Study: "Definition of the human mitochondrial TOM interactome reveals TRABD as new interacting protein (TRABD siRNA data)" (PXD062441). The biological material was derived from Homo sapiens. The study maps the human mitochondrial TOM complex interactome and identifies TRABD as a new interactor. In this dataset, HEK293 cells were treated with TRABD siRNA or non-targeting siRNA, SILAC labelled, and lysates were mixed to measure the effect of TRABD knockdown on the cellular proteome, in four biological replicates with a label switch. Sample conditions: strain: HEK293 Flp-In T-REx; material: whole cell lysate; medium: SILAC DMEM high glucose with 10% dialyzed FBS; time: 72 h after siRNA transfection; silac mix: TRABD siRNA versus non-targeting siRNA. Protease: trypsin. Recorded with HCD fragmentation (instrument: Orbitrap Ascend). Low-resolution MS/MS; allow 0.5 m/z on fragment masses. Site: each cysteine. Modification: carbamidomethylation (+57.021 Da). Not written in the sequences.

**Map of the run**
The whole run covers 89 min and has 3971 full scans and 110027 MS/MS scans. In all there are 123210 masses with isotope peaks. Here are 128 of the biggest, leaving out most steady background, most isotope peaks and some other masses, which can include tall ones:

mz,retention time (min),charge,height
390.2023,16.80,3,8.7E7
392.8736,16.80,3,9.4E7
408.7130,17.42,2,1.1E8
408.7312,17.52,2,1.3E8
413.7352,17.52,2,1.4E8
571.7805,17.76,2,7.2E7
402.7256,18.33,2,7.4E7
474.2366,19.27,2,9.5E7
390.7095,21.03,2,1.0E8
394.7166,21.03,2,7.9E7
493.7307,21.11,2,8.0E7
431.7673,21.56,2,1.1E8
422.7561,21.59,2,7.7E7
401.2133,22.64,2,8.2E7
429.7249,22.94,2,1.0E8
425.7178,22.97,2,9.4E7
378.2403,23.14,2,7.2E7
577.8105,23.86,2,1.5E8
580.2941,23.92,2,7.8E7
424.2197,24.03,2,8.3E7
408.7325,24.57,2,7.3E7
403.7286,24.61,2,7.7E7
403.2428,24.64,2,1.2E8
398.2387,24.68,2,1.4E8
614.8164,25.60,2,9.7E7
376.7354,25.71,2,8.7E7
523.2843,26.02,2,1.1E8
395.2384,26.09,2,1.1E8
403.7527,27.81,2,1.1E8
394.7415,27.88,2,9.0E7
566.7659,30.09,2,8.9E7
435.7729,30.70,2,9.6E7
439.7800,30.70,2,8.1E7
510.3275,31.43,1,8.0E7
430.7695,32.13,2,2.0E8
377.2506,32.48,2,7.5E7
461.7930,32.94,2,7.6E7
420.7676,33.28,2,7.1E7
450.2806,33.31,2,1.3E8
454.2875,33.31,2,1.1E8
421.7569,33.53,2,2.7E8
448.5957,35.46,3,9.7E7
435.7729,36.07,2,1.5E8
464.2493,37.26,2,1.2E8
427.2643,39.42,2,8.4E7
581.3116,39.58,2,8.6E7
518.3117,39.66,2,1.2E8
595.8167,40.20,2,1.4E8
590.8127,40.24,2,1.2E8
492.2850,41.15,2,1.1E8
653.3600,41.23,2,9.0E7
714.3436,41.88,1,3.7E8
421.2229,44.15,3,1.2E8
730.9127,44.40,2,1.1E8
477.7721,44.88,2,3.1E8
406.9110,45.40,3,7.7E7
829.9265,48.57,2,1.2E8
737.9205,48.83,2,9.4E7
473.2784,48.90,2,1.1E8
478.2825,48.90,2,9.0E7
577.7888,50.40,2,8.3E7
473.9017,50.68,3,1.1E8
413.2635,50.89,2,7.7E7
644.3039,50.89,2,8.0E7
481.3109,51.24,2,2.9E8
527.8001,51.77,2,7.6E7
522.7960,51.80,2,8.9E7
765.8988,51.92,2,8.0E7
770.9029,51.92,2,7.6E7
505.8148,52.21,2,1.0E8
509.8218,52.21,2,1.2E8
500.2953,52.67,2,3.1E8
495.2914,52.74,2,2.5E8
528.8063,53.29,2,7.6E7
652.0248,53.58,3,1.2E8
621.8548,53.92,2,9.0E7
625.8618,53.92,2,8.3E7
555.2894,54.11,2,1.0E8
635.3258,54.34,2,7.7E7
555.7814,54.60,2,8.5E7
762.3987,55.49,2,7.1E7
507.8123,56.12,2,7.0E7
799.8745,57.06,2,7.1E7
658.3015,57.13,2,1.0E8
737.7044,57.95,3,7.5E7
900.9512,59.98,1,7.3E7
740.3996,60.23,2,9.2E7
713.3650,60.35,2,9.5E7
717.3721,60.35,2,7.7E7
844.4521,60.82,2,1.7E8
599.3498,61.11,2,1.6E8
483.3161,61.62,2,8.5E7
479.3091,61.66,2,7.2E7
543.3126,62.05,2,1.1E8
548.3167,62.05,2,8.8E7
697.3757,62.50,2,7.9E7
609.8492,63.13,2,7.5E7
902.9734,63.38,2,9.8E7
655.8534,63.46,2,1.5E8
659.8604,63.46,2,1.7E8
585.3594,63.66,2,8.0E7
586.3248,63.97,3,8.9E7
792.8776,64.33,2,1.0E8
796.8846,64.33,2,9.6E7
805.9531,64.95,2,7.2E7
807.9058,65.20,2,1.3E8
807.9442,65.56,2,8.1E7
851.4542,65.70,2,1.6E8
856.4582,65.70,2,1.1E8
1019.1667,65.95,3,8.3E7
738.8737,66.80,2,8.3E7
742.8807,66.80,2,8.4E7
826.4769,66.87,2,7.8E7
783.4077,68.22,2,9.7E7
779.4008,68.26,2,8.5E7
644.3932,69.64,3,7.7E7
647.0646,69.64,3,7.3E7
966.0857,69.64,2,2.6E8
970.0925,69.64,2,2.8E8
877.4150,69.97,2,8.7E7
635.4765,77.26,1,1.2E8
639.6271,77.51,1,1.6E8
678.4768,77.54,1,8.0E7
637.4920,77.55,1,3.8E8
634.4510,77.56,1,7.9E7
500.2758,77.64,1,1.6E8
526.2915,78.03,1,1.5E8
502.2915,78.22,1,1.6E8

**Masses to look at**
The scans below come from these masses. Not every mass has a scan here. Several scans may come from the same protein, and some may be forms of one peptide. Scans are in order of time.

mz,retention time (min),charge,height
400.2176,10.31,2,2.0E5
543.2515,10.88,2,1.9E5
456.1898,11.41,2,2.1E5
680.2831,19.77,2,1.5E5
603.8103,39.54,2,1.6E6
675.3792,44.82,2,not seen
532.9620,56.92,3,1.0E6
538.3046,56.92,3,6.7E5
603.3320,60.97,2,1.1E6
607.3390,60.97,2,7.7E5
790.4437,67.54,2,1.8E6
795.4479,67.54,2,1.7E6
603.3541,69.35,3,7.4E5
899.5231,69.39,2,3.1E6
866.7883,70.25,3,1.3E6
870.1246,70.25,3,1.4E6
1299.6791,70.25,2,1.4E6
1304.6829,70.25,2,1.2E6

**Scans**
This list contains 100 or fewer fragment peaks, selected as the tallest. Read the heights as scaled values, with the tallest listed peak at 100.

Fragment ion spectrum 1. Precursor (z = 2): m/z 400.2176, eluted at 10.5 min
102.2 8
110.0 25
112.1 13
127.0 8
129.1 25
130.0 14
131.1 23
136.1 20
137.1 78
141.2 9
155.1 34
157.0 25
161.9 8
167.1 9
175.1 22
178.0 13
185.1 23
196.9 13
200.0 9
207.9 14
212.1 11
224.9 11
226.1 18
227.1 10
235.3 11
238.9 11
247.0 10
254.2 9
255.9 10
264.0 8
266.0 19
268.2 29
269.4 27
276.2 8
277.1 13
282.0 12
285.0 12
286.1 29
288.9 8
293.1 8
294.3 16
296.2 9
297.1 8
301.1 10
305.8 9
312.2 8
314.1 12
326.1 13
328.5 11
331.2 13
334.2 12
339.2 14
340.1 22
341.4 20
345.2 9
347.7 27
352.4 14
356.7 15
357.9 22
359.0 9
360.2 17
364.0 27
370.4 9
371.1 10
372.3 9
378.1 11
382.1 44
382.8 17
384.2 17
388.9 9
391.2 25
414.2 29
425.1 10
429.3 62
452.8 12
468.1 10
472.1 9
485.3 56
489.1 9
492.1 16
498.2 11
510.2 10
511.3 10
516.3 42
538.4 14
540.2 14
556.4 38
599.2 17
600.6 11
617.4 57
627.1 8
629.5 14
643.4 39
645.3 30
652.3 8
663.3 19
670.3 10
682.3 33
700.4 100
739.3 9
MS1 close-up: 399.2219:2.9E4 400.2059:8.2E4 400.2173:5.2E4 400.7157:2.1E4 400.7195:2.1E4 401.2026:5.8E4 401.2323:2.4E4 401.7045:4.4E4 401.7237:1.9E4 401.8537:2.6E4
Candidate: VGSAAQTR[Label:13C(6)15N(4)]
P(correct): 0.99
Fragment annotation:
m/z 700.4: y7
m/z 485.3: y4
m/z 643.4: y6
m/z 556.4: y5
m/z 414.2: y3
m/z 286.1: y2
m/z 129.1: a2
m/z 157.0: b2
m/z 391.2: precursor-H2O++
m/z 185.1: y1
m/z 226.1: b3-H2O

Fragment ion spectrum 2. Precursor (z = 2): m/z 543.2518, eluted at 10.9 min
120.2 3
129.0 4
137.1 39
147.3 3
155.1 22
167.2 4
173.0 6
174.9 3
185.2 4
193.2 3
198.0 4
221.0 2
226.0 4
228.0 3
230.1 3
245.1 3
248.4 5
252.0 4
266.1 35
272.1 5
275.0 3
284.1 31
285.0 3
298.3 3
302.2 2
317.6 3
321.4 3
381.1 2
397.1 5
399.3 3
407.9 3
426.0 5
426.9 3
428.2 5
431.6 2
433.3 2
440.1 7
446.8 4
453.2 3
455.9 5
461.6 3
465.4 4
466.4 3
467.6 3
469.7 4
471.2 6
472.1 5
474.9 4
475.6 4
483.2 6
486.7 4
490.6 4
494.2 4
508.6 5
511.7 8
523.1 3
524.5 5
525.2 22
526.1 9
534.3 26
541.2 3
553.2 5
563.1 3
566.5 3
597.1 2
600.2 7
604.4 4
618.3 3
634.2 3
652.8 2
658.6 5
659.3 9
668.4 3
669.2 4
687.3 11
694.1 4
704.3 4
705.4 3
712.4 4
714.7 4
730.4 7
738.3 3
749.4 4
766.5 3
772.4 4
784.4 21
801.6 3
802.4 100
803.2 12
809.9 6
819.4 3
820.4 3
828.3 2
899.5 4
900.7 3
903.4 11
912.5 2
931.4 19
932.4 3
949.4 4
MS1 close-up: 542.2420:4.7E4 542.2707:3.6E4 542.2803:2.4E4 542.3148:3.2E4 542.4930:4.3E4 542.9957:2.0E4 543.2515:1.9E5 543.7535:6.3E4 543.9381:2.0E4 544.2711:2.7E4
Candidate: R[Label:13C(6)15N(4)]FNDGSDEK[Label:13C(6)15N(2)]
P(correct): 0.99
Fragment annotation:
m/z 802.4: b7
m/z 137.1: y1-H2O
m/z 266.1: y2-H2O
m/z 284.1: y2
m/z 534.3: precursor-H2O++
m/z 155.1: y1
m/z 525.2: b4-H2O or y5-H2O
m/z 784.4: b7-H2O
m/z 931.4: b8
m/z 903.4: a8
m/z 687.3: b6
m/z 659.3: a6
m/z 600.2: b5
m/z 428.2: b3
m/z 669.2: b6-H2O
m/z 772.4: y7
m/z 932.4: b8 isotope
m/z 399.3: y3
m/z 381.1: y3-H2O

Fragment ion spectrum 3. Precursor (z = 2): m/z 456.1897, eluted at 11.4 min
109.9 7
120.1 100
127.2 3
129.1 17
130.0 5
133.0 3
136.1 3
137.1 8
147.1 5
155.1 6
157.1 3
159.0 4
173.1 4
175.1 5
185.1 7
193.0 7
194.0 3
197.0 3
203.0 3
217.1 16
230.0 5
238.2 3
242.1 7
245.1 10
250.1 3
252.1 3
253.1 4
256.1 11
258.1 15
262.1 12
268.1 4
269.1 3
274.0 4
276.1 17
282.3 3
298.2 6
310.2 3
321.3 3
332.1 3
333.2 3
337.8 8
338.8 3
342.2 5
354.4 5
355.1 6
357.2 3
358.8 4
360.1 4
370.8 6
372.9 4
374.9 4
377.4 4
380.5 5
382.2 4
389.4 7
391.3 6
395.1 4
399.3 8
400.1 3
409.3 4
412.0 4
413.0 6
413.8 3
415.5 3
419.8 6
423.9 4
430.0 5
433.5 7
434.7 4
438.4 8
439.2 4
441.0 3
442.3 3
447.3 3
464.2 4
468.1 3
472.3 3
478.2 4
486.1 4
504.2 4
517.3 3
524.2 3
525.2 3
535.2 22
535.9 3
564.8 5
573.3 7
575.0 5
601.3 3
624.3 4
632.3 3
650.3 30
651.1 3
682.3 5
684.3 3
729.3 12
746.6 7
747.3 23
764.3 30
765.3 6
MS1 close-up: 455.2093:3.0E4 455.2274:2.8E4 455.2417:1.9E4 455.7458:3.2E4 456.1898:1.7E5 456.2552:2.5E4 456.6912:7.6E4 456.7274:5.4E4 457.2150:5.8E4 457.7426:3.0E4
Candidate: FNDGSDEK
P(correct): 0.99
Fragment annotation:
m/z 650.3: y6
m/z 764.3: y7
m/z 747.3: b7-H2O or y7-NH3
m/z 535.2: y5
m/z 276.1: y2
m/z 129.1: y1-H2O
m/z 258.1: y2-H2O
m/z 262.1: b2
m/z 245.1: b2-NH3
m/z 147.1: y1
m/z 478.2: y4
m/z 360.1: b3-NH3
m/z 651.1: y6 isotope

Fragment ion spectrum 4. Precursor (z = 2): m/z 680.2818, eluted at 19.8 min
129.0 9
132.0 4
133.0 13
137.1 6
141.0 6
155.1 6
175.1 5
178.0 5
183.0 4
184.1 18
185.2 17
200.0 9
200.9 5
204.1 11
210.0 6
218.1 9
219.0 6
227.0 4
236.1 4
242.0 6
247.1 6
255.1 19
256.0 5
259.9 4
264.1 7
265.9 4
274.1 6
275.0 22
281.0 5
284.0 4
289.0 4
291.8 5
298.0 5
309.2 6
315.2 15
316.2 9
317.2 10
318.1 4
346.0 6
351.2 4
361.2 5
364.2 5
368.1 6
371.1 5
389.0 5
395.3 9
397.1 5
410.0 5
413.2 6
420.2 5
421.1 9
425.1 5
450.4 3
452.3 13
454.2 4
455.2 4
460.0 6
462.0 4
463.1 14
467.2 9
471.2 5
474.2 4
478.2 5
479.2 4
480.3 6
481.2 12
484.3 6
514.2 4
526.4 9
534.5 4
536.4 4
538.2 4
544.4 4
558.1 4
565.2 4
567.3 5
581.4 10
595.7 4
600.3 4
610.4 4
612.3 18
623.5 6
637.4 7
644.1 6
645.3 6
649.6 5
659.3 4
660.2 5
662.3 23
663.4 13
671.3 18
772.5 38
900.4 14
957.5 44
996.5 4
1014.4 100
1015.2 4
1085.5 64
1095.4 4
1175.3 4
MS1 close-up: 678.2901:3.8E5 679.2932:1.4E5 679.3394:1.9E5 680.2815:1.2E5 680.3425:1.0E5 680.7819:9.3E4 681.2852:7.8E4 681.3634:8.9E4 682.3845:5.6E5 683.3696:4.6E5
Candidate: GGCAGGQCCGPLR[Label:13C(6)15N(4)]
P(correct): 0.99
Fragment annotation:
m/z 1014.4: y9
m/z 1085.5: y10
m/z 957.5: y8
m/z 772.5: y6
m/z 275.0: b3
m/z 671.3: precursor-H2O++
m/z 612.3: y5
m/z 185.2: y1
m/z 900.4: y7
m/z 452.3: y4
m/z 395.3: y3
m/z 247.1: a3

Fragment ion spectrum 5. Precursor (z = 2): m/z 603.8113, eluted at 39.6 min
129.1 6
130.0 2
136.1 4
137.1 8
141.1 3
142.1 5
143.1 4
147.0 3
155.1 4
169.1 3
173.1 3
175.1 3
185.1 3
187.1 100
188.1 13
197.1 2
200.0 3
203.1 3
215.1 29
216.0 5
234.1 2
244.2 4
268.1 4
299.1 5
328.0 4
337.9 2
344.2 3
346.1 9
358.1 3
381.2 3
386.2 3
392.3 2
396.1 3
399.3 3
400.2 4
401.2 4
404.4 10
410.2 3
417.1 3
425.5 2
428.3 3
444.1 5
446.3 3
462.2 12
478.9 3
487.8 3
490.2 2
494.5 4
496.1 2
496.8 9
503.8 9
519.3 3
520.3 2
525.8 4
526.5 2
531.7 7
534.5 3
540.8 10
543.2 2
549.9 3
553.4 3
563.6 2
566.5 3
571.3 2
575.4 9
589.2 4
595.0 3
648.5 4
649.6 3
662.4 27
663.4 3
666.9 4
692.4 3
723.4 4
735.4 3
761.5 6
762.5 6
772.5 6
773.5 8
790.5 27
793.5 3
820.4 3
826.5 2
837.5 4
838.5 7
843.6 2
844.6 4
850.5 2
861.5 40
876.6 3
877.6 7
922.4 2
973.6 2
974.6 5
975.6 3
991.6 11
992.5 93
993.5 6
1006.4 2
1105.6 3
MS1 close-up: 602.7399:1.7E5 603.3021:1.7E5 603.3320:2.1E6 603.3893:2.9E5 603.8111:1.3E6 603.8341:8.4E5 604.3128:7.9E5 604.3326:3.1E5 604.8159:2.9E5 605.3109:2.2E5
Candidate: TLMAQSIYGGR[Label:13C(6)15N(4)]
P(correct): 0.99
Fragment annotation:
m/z 187.1: a2
m/z 992.5: y9
m/z 861.5: y8
m/z 215.1: b2
m/z 662.4: y6
m/z 790.5: y7
m/z 462.2: y4
m/z 346.1: b3
m/z 575.4: y5
m/z 496.8: y9++
m/z 773.5: y7-NH3
m/z 772.5: y7-H2O
m/z 993.5: y9 isotope
m/z 136.1: immonium Y
m/z 185.1: y1
m/z 663.4: y6 isotope
m/z 399.3: b4-H2O
m/z 1105.6: y10
m/z 197.1: b2-H2O

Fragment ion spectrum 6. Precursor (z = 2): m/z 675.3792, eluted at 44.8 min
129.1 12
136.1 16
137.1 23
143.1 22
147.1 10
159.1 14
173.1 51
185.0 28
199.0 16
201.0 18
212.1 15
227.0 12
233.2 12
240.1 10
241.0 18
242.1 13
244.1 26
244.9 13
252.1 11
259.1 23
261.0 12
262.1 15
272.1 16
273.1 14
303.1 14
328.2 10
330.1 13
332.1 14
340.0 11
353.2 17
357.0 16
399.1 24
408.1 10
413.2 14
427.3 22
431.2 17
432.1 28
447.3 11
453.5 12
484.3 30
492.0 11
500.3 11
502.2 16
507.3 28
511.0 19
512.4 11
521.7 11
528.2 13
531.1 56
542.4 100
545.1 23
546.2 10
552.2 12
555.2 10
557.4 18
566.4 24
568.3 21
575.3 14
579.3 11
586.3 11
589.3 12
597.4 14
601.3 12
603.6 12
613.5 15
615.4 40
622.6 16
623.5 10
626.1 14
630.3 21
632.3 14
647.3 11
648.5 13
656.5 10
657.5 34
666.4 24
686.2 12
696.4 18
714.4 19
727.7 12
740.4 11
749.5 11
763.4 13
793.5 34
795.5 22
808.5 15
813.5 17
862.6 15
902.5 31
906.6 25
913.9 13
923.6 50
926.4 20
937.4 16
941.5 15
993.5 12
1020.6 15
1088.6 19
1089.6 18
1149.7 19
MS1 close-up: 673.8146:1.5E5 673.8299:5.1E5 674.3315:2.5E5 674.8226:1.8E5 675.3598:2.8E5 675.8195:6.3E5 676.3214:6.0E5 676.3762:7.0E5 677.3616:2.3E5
Candidate: TVENIK[Label:13C(6)15N(2)]DPLFR[Label:13C(6)15N(4)]
P(correct): 0.99
Fragment annotation:
m/z 542.4: y4
m/z 173.1: a2
m/z 657.5: y5
m/z 793.5: y6
m/z 185.0: y1
m/z 906.6: y7
m/z 666.4: precursor-H2O++
m/z 427.3: b4-NH3 or y3-H2O
m/z 511.0: y8++
m/z 1149.7: y9
m/z 557.4: b5
m/z 201.0: b2
m/z 808.5: b7
m/z 1020.6: y8
m/z 332.1: y2
m/z 330.1: b3

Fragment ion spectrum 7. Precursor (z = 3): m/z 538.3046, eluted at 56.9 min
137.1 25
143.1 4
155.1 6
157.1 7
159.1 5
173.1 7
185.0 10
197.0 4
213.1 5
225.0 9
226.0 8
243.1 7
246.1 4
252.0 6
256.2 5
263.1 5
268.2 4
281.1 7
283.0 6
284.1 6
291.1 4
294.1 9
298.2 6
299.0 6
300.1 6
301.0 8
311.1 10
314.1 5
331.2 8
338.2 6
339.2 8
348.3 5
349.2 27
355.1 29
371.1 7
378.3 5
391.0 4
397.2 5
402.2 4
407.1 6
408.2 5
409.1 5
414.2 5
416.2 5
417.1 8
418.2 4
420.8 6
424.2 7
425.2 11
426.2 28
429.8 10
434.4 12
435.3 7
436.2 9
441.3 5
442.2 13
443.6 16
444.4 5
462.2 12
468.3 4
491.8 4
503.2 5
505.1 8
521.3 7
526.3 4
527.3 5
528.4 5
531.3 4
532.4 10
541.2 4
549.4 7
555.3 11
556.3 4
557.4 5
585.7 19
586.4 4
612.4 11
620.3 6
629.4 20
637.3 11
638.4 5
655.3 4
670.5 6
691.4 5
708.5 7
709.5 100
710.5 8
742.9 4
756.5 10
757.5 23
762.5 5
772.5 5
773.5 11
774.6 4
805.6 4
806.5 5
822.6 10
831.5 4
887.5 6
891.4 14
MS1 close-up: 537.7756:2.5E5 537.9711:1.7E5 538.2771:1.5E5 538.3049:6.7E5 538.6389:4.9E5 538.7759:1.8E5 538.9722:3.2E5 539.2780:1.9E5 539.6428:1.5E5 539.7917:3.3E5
Candidate: QNISPDK[Label:13C(6)15N(2)]IPWSALK[Label:13C(6)15N(2)]
P(correct): 0.99
Fragment annotation:
m/z 709.5: y6
m/z 426.2: y4 or b4-NH3
m/z 137.1: y1-H2O
m/z 637.3: b6-H2O
m/z 612.4: y5
m/z 773.5: b7-H2O
m/z 822.6: y7
m/z 532.4: precursor-H2O+++
m/z 710.5: y6 isotope
m/z 243.1: b2
m/z 155.1: y1
m/z 159.1: immonium W
m/z 774.6: b7-H2O isotope
m/z 268.2: y2
m/z 655.3: b6

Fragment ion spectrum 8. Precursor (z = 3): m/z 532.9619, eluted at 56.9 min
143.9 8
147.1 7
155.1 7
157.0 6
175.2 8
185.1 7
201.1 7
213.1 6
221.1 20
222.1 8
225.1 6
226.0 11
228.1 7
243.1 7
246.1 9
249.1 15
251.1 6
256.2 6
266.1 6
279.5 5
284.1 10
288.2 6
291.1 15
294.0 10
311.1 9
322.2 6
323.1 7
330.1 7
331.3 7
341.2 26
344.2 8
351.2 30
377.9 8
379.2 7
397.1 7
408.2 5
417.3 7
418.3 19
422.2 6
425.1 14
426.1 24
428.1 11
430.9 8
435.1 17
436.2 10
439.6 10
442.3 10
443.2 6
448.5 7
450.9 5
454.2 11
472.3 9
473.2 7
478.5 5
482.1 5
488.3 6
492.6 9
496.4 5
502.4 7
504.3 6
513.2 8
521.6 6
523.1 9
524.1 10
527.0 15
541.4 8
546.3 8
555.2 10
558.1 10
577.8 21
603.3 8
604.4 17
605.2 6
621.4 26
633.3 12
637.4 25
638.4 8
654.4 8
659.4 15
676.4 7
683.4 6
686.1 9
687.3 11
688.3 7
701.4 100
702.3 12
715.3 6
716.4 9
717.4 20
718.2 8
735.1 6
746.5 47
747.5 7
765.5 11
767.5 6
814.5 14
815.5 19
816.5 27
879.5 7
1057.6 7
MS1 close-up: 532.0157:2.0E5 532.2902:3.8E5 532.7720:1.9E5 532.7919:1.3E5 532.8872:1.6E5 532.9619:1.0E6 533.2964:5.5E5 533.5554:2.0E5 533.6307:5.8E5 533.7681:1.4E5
Candidate: QNISPDKIPWSALK
P(correct): 0.99
Fragment annotation:
m/z 701.4: y6
m/z 351.2: y6++
m/z 621.4: y11++
m/z 637.4: b6-H2O
m/z 426.1: b4-NH3
m/z 577.8: y10++
m/z 418.3: y4
m/z 604.4: y5
m/z 527.0: precursor-H2O+++
m/z 814.5: y7
m/z 702.3: y6 isotope
m/z 226.0: b2-NH3
m/z 472.3: y8++
m/z 638.4: b6-H2O isotope
m/z 147.1: y1
m/z 331.3: y3
m/z 243.1: b2
m/z 1057.6: y9
m/z 225.1: b2-H2O
m/z 683.4: y6-H2O
m/z 605.2: y5 isotope
m/z 735.1: y13++

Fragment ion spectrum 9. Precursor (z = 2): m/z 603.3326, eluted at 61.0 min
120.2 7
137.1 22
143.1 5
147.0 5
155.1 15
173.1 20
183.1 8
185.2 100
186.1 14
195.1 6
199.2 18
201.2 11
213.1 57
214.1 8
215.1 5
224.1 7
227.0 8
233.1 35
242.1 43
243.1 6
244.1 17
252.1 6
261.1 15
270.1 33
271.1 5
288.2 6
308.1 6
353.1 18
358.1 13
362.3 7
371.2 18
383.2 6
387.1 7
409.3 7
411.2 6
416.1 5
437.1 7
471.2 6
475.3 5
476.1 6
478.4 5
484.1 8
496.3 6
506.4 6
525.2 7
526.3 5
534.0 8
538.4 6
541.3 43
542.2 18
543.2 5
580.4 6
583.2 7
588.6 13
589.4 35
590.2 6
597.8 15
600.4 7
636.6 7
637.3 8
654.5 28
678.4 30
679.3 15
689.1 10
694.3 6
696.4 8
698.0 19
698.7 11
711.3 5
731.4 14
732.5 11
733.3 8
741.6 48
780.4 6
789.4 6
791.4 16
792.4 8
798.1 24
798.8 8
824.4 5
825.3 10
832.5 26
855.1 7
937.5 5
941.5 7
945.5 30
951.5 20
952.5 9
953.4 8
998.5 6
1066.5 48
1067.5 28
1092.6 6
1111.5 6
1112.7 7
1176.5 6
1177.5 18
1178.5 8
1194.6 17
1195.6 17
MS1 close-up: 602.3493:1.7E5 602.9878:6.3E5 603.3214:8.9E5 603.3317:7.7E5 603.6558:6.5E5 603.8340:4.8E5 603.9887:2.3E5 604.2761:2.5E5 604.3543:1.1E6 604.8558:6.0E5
Candidate: LFLTMEINPK
P(correct): 0.90
Fragment annotation:
m/z 233.1: a2
m/z 945.5: y8
m/z 832.5: y7
m/z 244.1: y2
m/z 261.1: b2
m/z 731.4: y6
m/z 358.1: y3
m/z 600.4: y5
m/z 120.2: immonium F
m/z 1092.6: y9
m/z 471.2: y4
m/z 147.0: y1
m/z 475.3: b4

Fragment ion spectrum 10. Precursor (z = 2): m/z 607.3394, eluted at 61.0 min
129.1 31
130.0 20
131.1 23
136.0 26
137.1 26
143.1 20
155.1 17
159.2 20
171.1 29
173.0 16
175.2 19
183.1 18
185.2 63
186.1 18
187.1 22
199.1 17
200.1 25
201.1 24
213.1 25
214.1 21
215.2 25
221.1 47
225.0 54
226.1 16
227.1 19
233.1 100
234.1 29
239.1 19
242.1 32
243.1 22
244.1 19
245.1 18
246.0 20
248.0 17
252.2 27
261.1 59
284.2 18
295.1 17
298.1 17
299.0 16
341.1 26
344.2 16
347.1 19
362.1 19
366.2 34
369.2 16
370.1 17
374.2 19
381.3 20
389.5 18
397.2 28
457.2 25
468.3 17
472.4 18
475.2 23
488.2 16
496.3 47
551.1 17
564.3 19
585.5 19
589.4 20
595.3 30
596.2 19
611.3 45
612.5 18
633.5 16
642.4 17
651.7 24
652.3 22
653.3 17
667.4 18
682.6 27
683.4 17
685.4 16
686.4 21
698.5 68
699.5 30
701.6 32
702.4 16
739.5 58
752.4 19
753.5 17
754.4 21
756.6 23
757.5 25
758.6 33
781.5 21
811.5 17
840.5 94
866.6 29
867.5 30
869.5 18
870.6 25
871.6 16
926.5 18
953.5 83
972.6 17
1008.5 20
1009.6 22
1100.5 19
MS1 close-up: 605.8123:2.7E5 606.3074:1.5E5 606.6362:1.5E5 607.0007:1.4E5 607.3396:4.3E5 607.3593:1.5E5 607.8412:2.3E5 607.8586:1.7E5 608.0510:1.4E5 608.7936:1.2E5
Against scan 9, this peptide measures about 8.01 Da heavier. Shared peaks include that scan's b2 and b4. Shifted by that mass: that scan's y1 to 155.1, y2 to 252.2, y3 to 366.2, y6 to 739.5, y7 to 840.5.
Candidate: LFLTMEINPK[Label:13C(6)15N(2)]
P(correct): 0.99
Fragment annotation:
m/z 233.1: a2
m/z 840.5: y7
m/z 953.5: y8
m/z 261.1: b2
m/z 739.5: y6
m/z 366.2: y3
m/z 252.2: y2
m/z 457.2: b4-H2O
m/z 475.2: b4
m/z 374.2: b3
m/z 1100.5: y9
m/z 155.1: y1

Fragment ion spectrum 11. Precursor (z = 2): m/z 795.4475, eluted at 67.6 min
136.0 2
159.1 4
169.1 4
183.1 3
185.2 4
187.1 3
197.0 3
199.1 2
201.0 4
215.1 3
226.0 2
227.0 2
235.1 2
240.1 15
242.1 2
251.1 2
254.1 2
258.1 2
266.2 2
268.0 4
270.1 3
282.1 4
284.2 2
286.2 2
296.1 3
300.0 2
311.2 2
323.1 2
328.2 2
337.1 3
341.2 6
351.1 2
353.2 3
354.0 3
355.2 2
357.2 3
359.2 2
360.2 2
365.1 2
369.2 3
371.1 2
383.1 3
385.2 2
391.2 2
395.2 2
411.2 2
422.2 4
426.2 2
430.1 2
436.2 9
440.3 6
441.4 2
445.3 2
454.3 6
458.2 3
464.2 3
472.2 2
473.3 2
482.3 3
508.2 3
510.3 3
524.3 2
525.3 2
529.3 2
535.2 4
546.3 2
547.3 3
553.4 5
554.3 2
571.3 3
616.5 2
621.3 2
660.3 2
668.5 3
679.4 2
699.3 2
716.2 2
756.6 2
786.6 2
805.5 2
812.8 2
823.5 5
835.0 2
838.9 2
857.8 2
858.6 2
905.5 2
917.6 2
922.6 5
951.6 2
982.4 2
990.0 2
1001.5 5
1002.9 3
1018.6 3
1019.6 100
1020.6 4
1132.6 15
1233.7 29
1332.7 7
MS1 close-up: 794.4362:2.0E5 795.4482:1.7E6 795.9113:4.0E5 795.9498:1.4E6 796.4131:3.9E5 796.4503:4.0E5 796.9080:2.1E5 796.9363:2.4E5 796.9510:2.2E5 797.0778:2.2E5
Candidate: ASVVTLPVYLNFTR[Label:13C(6)15N(4)]
P(correct): 0.99
Fragment annotation:
m/z 1019.6: y8
m/z 1233.7: y10
m/z 1132.6: y9
m/z 240.1: b3-H2O
m/z 1332.7: y11
m/z 440.3: b5-H2O
m/z 823.5: y6
m/z 1001.5: y8-H2O
m/z 553.4: b6-H2O
m/z 922.6: y7
m/z 159.1: b2
m/z 1020.6: y8 isotope
m/z 185.2: y1
m/z 547.3: y4
m/z 458.2: b5
m/z 357.2: b4
m/z 668.5: b7
m/z 258.1: b3
m/z 529.3: y4-H2O
m/z 286.2: y2
m/z 441.4: b5-H2O isotope
m/z 786.6: precursor-H2O++
m/z 660.3: y5
m/z 136.0: immonium Y
m/z 554.3: b6-H2O isotope

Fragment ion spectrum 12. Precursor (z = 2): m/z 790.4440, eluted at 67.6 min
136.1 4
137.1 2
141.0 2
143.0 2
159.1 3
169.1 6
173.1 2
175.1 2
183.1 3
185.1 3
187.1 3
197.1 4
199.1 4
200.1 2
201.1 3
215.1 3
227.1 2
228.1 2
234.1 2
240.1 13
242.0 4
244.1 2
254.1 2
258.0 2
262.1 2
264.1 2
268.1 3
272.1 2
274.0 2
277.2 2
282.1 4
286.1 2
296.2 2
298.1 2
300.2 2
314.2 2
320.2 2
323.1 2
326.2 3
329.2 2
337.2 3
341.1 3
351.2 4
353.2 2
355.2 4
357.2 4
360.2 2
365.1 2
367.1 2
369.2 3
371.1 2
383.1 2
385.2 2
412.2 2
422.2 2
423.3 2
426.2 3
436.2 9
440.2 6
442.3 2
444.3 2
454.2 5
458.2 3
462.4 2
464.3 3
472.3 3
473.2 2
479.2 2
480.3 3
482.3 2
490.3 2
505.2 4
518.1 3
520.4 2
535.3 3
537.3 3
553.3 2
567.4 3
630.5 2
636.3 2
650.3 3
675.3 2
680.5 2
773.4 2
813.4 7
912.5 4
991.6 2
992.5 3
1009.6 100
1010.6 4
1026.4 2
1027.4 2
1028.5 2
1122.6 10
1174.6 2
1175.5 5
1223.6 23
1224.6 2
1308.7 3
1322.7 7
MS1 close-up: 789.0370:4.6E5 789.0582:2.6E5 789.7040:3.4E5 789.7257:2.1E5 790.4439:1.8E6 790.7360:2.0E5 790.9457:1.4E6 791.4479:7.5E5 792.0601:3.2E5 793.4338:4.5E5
Against scan 11, this peptide measures about 10.01 Da lighter. The peaks in common include scan 11's b2, b4 and b5. Moved by the same mass: that scan's y1 to 175.1, y4 to 537.3, y5 to 650.3, y6 to 813.4, y8 to 1009.6.
Candidate: ASVVTLPVYLNFTR
P(correct): 0.99
Fragment annotation:
m/z 1009.6: y8
m/z 1223.6: y10
m/z 240.1: b3-H2O
m/z 1122.6: y9
m/z 1322.7: y11
m/z 813.4: y6
m/z 440.2: b5-H2O
m/z 136.1: immonium Y
m/z 357.2: b4
m/z 1010.6: y8 isotope
m/z 458.2: b5
m/z 992.5: y8-NH3
m/z 537.3: y4
m/z 650.3: y5
m/z 159.1: b2
m/z 423.3: y3
m/z 1224.6: y10 isotope
m/z 175.1: y1
m/z 553.3: b6-H2O
m/z 329.2: a4

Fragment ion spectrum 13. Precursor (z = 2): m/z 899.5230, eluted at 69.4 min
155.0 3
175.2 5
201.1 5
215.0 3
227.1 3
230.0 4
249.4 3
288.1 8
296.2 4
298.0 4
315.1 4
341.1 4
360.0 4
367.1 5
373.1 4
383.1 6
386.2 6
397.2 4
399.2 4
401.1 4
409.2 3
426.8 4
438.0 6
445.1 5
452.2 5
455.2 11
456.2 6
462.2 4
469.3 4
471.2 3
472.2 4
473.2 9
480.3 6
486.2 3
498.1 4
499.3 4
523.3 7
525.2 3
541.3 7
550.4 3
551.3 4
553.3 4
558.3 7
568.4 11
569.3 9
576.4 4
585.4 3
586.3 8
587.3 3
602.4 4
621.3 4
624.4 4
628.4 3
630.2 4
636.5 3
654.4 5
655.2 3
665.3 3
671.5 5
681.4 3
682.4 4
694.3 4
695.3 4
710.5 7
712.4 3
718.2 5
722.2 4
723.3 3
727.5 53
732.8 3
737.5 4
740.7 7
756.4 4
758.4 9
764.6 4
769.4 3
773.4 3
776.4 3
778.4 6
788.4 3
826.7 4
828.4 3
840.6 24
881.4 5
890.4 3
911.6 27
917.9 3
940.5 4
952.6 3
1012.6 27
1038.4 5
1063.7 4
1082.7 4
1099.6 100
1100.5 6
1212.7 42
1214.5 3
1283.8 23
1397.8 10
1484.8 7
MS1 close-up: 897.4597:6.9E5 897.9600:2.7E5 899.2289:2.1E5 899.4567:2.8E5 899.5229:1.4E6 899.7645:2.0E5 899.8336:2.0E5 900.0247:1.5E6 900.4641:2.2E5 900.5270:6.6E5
Candidate: LSLSNAISTALPLTQLR
P(correct): 0.99
Fragment annotation:
m/z 1099.6: y10
m/z 727.5: y6
m/z 1212.7: y11
m/z 1012.6: y9
m/z 911.6: y8
m/z 840.6: y7
m/z 1283.8: y12
m/z 568.4: b6-H2O
m/z 1397.8: y13
m/z 758.4: a8
m/z 288.1: y2
m/z 586.3: b6
m/z 558.3: a6
m/z 710.5: y6-NH3
m/z 1484.8: y14
m/z 1100.5: y10 isotope
m/z 175.2: y1
m/z 201.1: b2
m/z 671.5: a7
m/z 682.4: b7-NH3
m/z 940.5: b10-H2O
m/z 296.2: b3-H2O
m/z 681.4: b7-H2O
m/z 587.3: b6 isotope
m/z 769.4: b8-NH3

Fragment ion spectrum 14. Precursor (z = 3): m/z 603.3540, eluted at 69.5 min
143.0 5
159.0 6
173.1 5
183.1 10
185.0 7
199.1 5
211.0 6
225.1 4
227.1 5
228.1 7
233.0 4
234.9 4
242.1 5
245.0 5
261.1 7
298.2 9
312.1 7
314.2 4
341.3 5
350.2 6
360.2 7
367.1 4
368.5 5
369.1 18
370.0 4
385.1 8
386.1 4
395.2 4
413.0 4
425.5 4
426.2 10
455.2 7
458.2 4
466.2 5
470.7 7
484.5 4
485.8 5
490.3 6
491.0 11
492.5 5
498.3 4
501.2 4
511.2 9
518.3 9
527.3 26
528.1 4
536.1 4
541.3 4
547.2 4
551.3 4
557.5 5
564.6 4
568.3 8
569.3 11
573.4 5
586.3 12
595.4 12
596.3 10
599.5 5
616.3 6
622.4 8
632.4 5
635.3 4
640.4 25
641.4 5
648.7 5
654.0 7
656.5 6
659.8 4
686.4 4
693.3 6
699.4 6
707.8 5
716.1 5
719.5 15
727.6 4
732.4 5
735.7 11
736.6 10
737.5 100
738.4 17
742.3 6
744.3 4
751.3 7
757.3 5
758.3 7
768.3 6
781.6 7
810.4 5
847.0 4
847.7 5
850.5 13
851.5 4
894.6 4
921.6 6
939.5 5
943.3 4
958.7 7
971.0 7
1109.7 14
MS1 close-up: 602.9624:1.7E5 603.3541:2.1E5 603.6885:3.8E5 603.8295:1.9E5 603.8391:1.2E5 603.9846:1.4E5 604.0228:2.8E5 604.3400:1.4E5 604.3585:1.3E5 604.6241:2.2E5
Compared with scan 13, this peptide measures about 10.01 Da heavier. Recurring here: scan 13's b6. Moved by the same mass: scan 13's y1 to 185.0, y2 to 298.2, y6 to 737.5, y7 to 850.5, y8 to 921.6.
Candidate: LSLSNAISTALPLTQLR[Label:13C(6)15N(4)]
P(correct): 0.99
Fragment annotation:
m/z 737.5: y6
m/z 527.3: y4
m/z 640.4: y5
m/z 369.1: y6++
m/z 738.4: y6 isotope
m/z 719.5: y6-H2O
m/z 1109.7: y10
m/z 850.5: y7
m/z 586.3: b6
m/z 569.3: b6-NH3
m/z 183.1: b2-H2O
m/z 426.2: y3
m/z 298.2: y2
m/z 622.4: y5-H2O
m/z 568.3: b6-H2O
m/z 185.0: y1
m/z 699.4: b7
m/z 921.6: y8
m/z 173.1: a2
m/z 851.5: y7 isotope
m/z 528.1: y4 isotope
m/z 498.3: b5-NH3
m/z 314.2: b3

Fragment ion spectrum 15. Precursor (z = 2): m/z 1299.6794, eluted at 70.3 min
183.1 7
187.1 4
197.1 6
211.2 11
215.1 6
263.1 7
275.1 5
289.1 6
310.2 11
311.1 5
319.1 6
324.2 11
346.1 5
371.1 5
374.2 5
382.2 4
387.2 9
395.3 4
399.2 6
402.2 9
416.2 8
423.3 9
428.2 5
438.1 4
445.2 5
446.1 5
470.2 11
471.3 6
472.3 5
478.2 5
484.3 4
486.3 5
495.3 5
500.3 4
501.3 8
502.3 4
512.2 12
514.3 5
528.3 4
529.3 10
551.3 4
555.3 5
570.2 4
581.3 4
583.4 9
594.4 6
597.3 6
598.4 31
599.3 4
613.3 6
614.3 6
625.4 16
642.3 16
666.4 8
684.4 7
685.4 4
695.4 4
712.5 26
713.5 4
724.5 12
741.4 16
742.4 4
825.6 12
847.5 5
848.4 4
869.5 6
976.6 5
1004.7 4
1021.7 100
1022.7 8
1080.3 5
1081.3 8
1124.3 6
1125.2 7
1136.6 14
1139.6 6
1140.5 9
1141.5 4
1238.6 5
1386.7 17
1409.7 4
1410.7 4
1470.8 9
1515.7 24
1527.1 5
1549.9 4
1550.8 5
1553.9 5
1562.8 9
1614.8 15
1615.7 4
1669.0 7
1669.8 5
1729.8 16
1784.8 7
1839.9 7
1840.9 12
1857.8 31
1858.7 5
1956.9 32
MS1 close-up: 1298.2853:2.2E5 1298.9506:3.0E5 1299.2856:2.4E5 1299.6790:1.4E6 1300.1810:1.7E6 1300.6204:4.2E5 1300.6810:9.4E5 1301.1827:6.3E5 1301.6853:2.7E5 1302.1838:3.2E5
Candidate: FGNPLLVQDVESYDPVLNPVLNR
P(correct): 0.99
Fragment annotation:
m/z 1021.7: y9
m/z 1956.9: y17
m/z 1857.8: y16
m/z 598.4: y5
m/z 712.5: y6
m/z 1515.7: y13
m/z 1386.7: y12
m/z 1729.8: y15
m/z 625.4: b6-NH3
m/z 741.4: b7
m/z 642.3: b6
m/z 1614.8: y14
m/z 1136.6: y10
m/z 512.2: b5-NH3
m/z 825.6: y7
m/z 1840.9: y16-NH3
m/z 724.5: b7-NH3
m/z 529.3: b5
m/z 1140.5: y20++
m/z 402.2: y3
m/z 416.2: b4
m/z 1022.7: y9 isotope
m/z 1839.9: y16-H2O
m/z 289.1: y2
m/z 319.1: b3
m/z 399.2: b4-NH3
m/z 869.5: b8
m/z 1858.7: y16 isotope
m/z 742.4: b7 isotope
m/z 484.3: y4-NH3
m/z 581.3: y5-NH3
m/z 187.1: b2-H2O
m/z 599.3: y5 isotope
m/z 695.4: y6-NH3
m/z 1615.7: y14 isotope

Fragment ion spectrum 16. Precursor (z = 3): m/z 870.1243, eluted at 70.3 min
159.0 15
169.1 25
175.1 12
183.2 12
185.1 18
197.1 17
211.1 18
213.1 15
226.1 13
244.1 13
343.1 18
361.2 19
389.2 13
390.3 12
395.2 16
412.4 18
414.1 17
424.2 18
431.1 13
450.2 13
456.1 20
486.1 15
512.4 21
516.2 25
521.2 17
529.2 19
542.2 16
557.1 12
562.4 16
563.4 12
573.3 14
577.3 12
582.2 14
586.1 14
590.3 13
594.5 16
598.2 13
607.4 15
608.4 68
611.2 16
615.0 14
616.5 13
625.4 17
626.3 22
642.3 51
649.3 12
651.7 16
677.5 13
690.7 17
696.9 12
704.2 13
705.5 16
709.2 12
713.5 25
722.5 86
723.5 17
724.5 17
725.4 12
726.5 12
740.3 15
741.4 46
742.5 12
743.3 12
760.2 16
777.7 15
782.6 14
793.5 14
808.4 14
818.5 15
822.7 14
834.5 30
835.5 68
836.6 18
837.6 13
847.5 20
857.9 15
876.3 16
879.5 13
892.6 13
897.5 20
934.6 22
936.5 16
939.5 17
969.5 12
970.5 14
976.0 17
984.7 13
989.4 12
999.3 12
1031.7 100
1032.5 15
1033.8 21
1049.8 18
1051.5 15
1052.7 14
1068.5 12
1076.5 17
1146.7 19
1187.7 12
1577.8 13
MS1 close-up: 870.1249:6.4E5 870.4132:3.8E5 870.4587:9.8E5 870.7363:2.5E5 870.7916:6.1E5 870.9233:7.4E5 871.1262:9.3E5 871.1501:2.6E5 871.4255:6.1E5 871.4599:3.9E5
Compared with scan 15, this peptide measures about 10.01 Da heavier. Recurring here: scan 15's b5, b6 and b7. Moved by the same mass: scan 15's y3 to 412.4, y5 to 608.4, y6 to 722.5, y7 to 835.5, y9 to 1031.7.
Candidate: FGNPLLVQDVESYDPVLNPVLNR[Label:13C(6)15N(4)]
P(correct): 0.99
Fragment annotation:
m/z 1031.7: y9
m/z 722.5: y6
m/z 608.4: y5
m/z 835.5: y7
m/z 642.3: b6
m/z 741.4: b7
m/z 713.5: a7
m/z 934.6: y8
m/z 1146.7: y10
m/z 529.2: b5
m/z 185.1: y1
m/z 836.6: y7 isotope
m/z 1049.8: b19++
m/z 412.4: y3
m/z 723.5: y6 isotope
m/z 625.4: b6-NH3
m/z 1032.5: y9 isotope
m/z 818.5: y7-NH3
m/z 1577.8: b14
m/z 742.5: b7 isotope

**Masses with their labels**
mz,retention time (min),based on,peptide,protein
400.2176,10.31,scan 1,VGSAAQTR[Label:13C(6)15N(4)],ATP5F1A
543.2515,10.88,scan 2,R[Label:13C(6)15N(4)]FNDGSDEK[Label:13C(6)15N(2)],ATP5F1A
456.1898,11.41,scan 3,FNDGSDEK,ATP5F1A
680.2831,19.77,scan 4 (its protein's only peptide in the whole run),GGCAGGQCCGPLR[Label:13C(6)15N(4)],SLIT2 (rests on one peptide)
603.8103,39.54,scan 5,TLMAQSIYGGR[Label:13C(6)15N(4)],DYNC1H1
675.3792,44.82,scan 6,TVENIK[Label:13C(6)15N(2)]DPLFR[Label:13C(6)15N(4)],DYNC1H1
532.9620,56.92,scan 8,QNISPDKIPWSALK,DYNC1H1
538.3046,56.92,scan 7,QNISPDK[Label:13C(6)15N(2)]IPWSALK[Label:13C(6)15N(2)],DYNC1H1
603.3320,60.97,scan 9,LFLTMEINPK,DYNC1H1
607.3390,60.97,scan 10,LFLTMEINPK[Label:13C(6)15N(2)],DYNC1H1
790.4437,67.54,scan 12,ASVVTLPVYLNFTR,DYNC1H1
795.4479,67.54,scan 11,ASVVTLPVYLNFTR[Label:13C(6)15N(4)],DYNC1H1
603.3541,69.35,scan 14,LSLSNAISTALPLTQLR[Label:13C(6)15N(4)],DYNC1H1
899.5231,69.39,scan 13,LSLSNAISTALPLTQLR,DYNC1H1
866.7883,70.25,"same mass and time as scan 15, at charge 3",FGNPLLVQDVESYDPVLNPVLNR,DYNC1H1
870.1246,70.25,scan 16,FGNPLLVQDVESYDPVLNPVLNR[Label:13C(6)15N(4)],DYNC1H1
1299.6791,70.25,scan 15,FGNPLLVQDVESYDPVLNPVLNR,DYNC1H1
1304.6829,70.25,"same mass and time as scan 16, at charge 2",FGNPLLVQDVESYDPVLNPVLNR[Label:13C(6)15N(4)],DYNC1H1

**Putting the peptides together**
- Scans 1, 2 and 3: 3 peptides of ATP synthase F(1) complex subunit alpha, mitochondrial (ATP5F1A, P25705). These scans cover residues 231-239 and 417-424 of its 553 residues.
- Scans 5, 6, 7, 8, 9, 10, 11, 12, 13, 14, 15 and 16: 7 peptides of Cytoplasmic dynein 1 heavy chain 1 (DYNC1H1, Q14204). These scans cover residues 3629-3651, 4124-4133, 4231-4255, 4401-4411, 4575-4591 and 4602-4615 of its 4646 residues.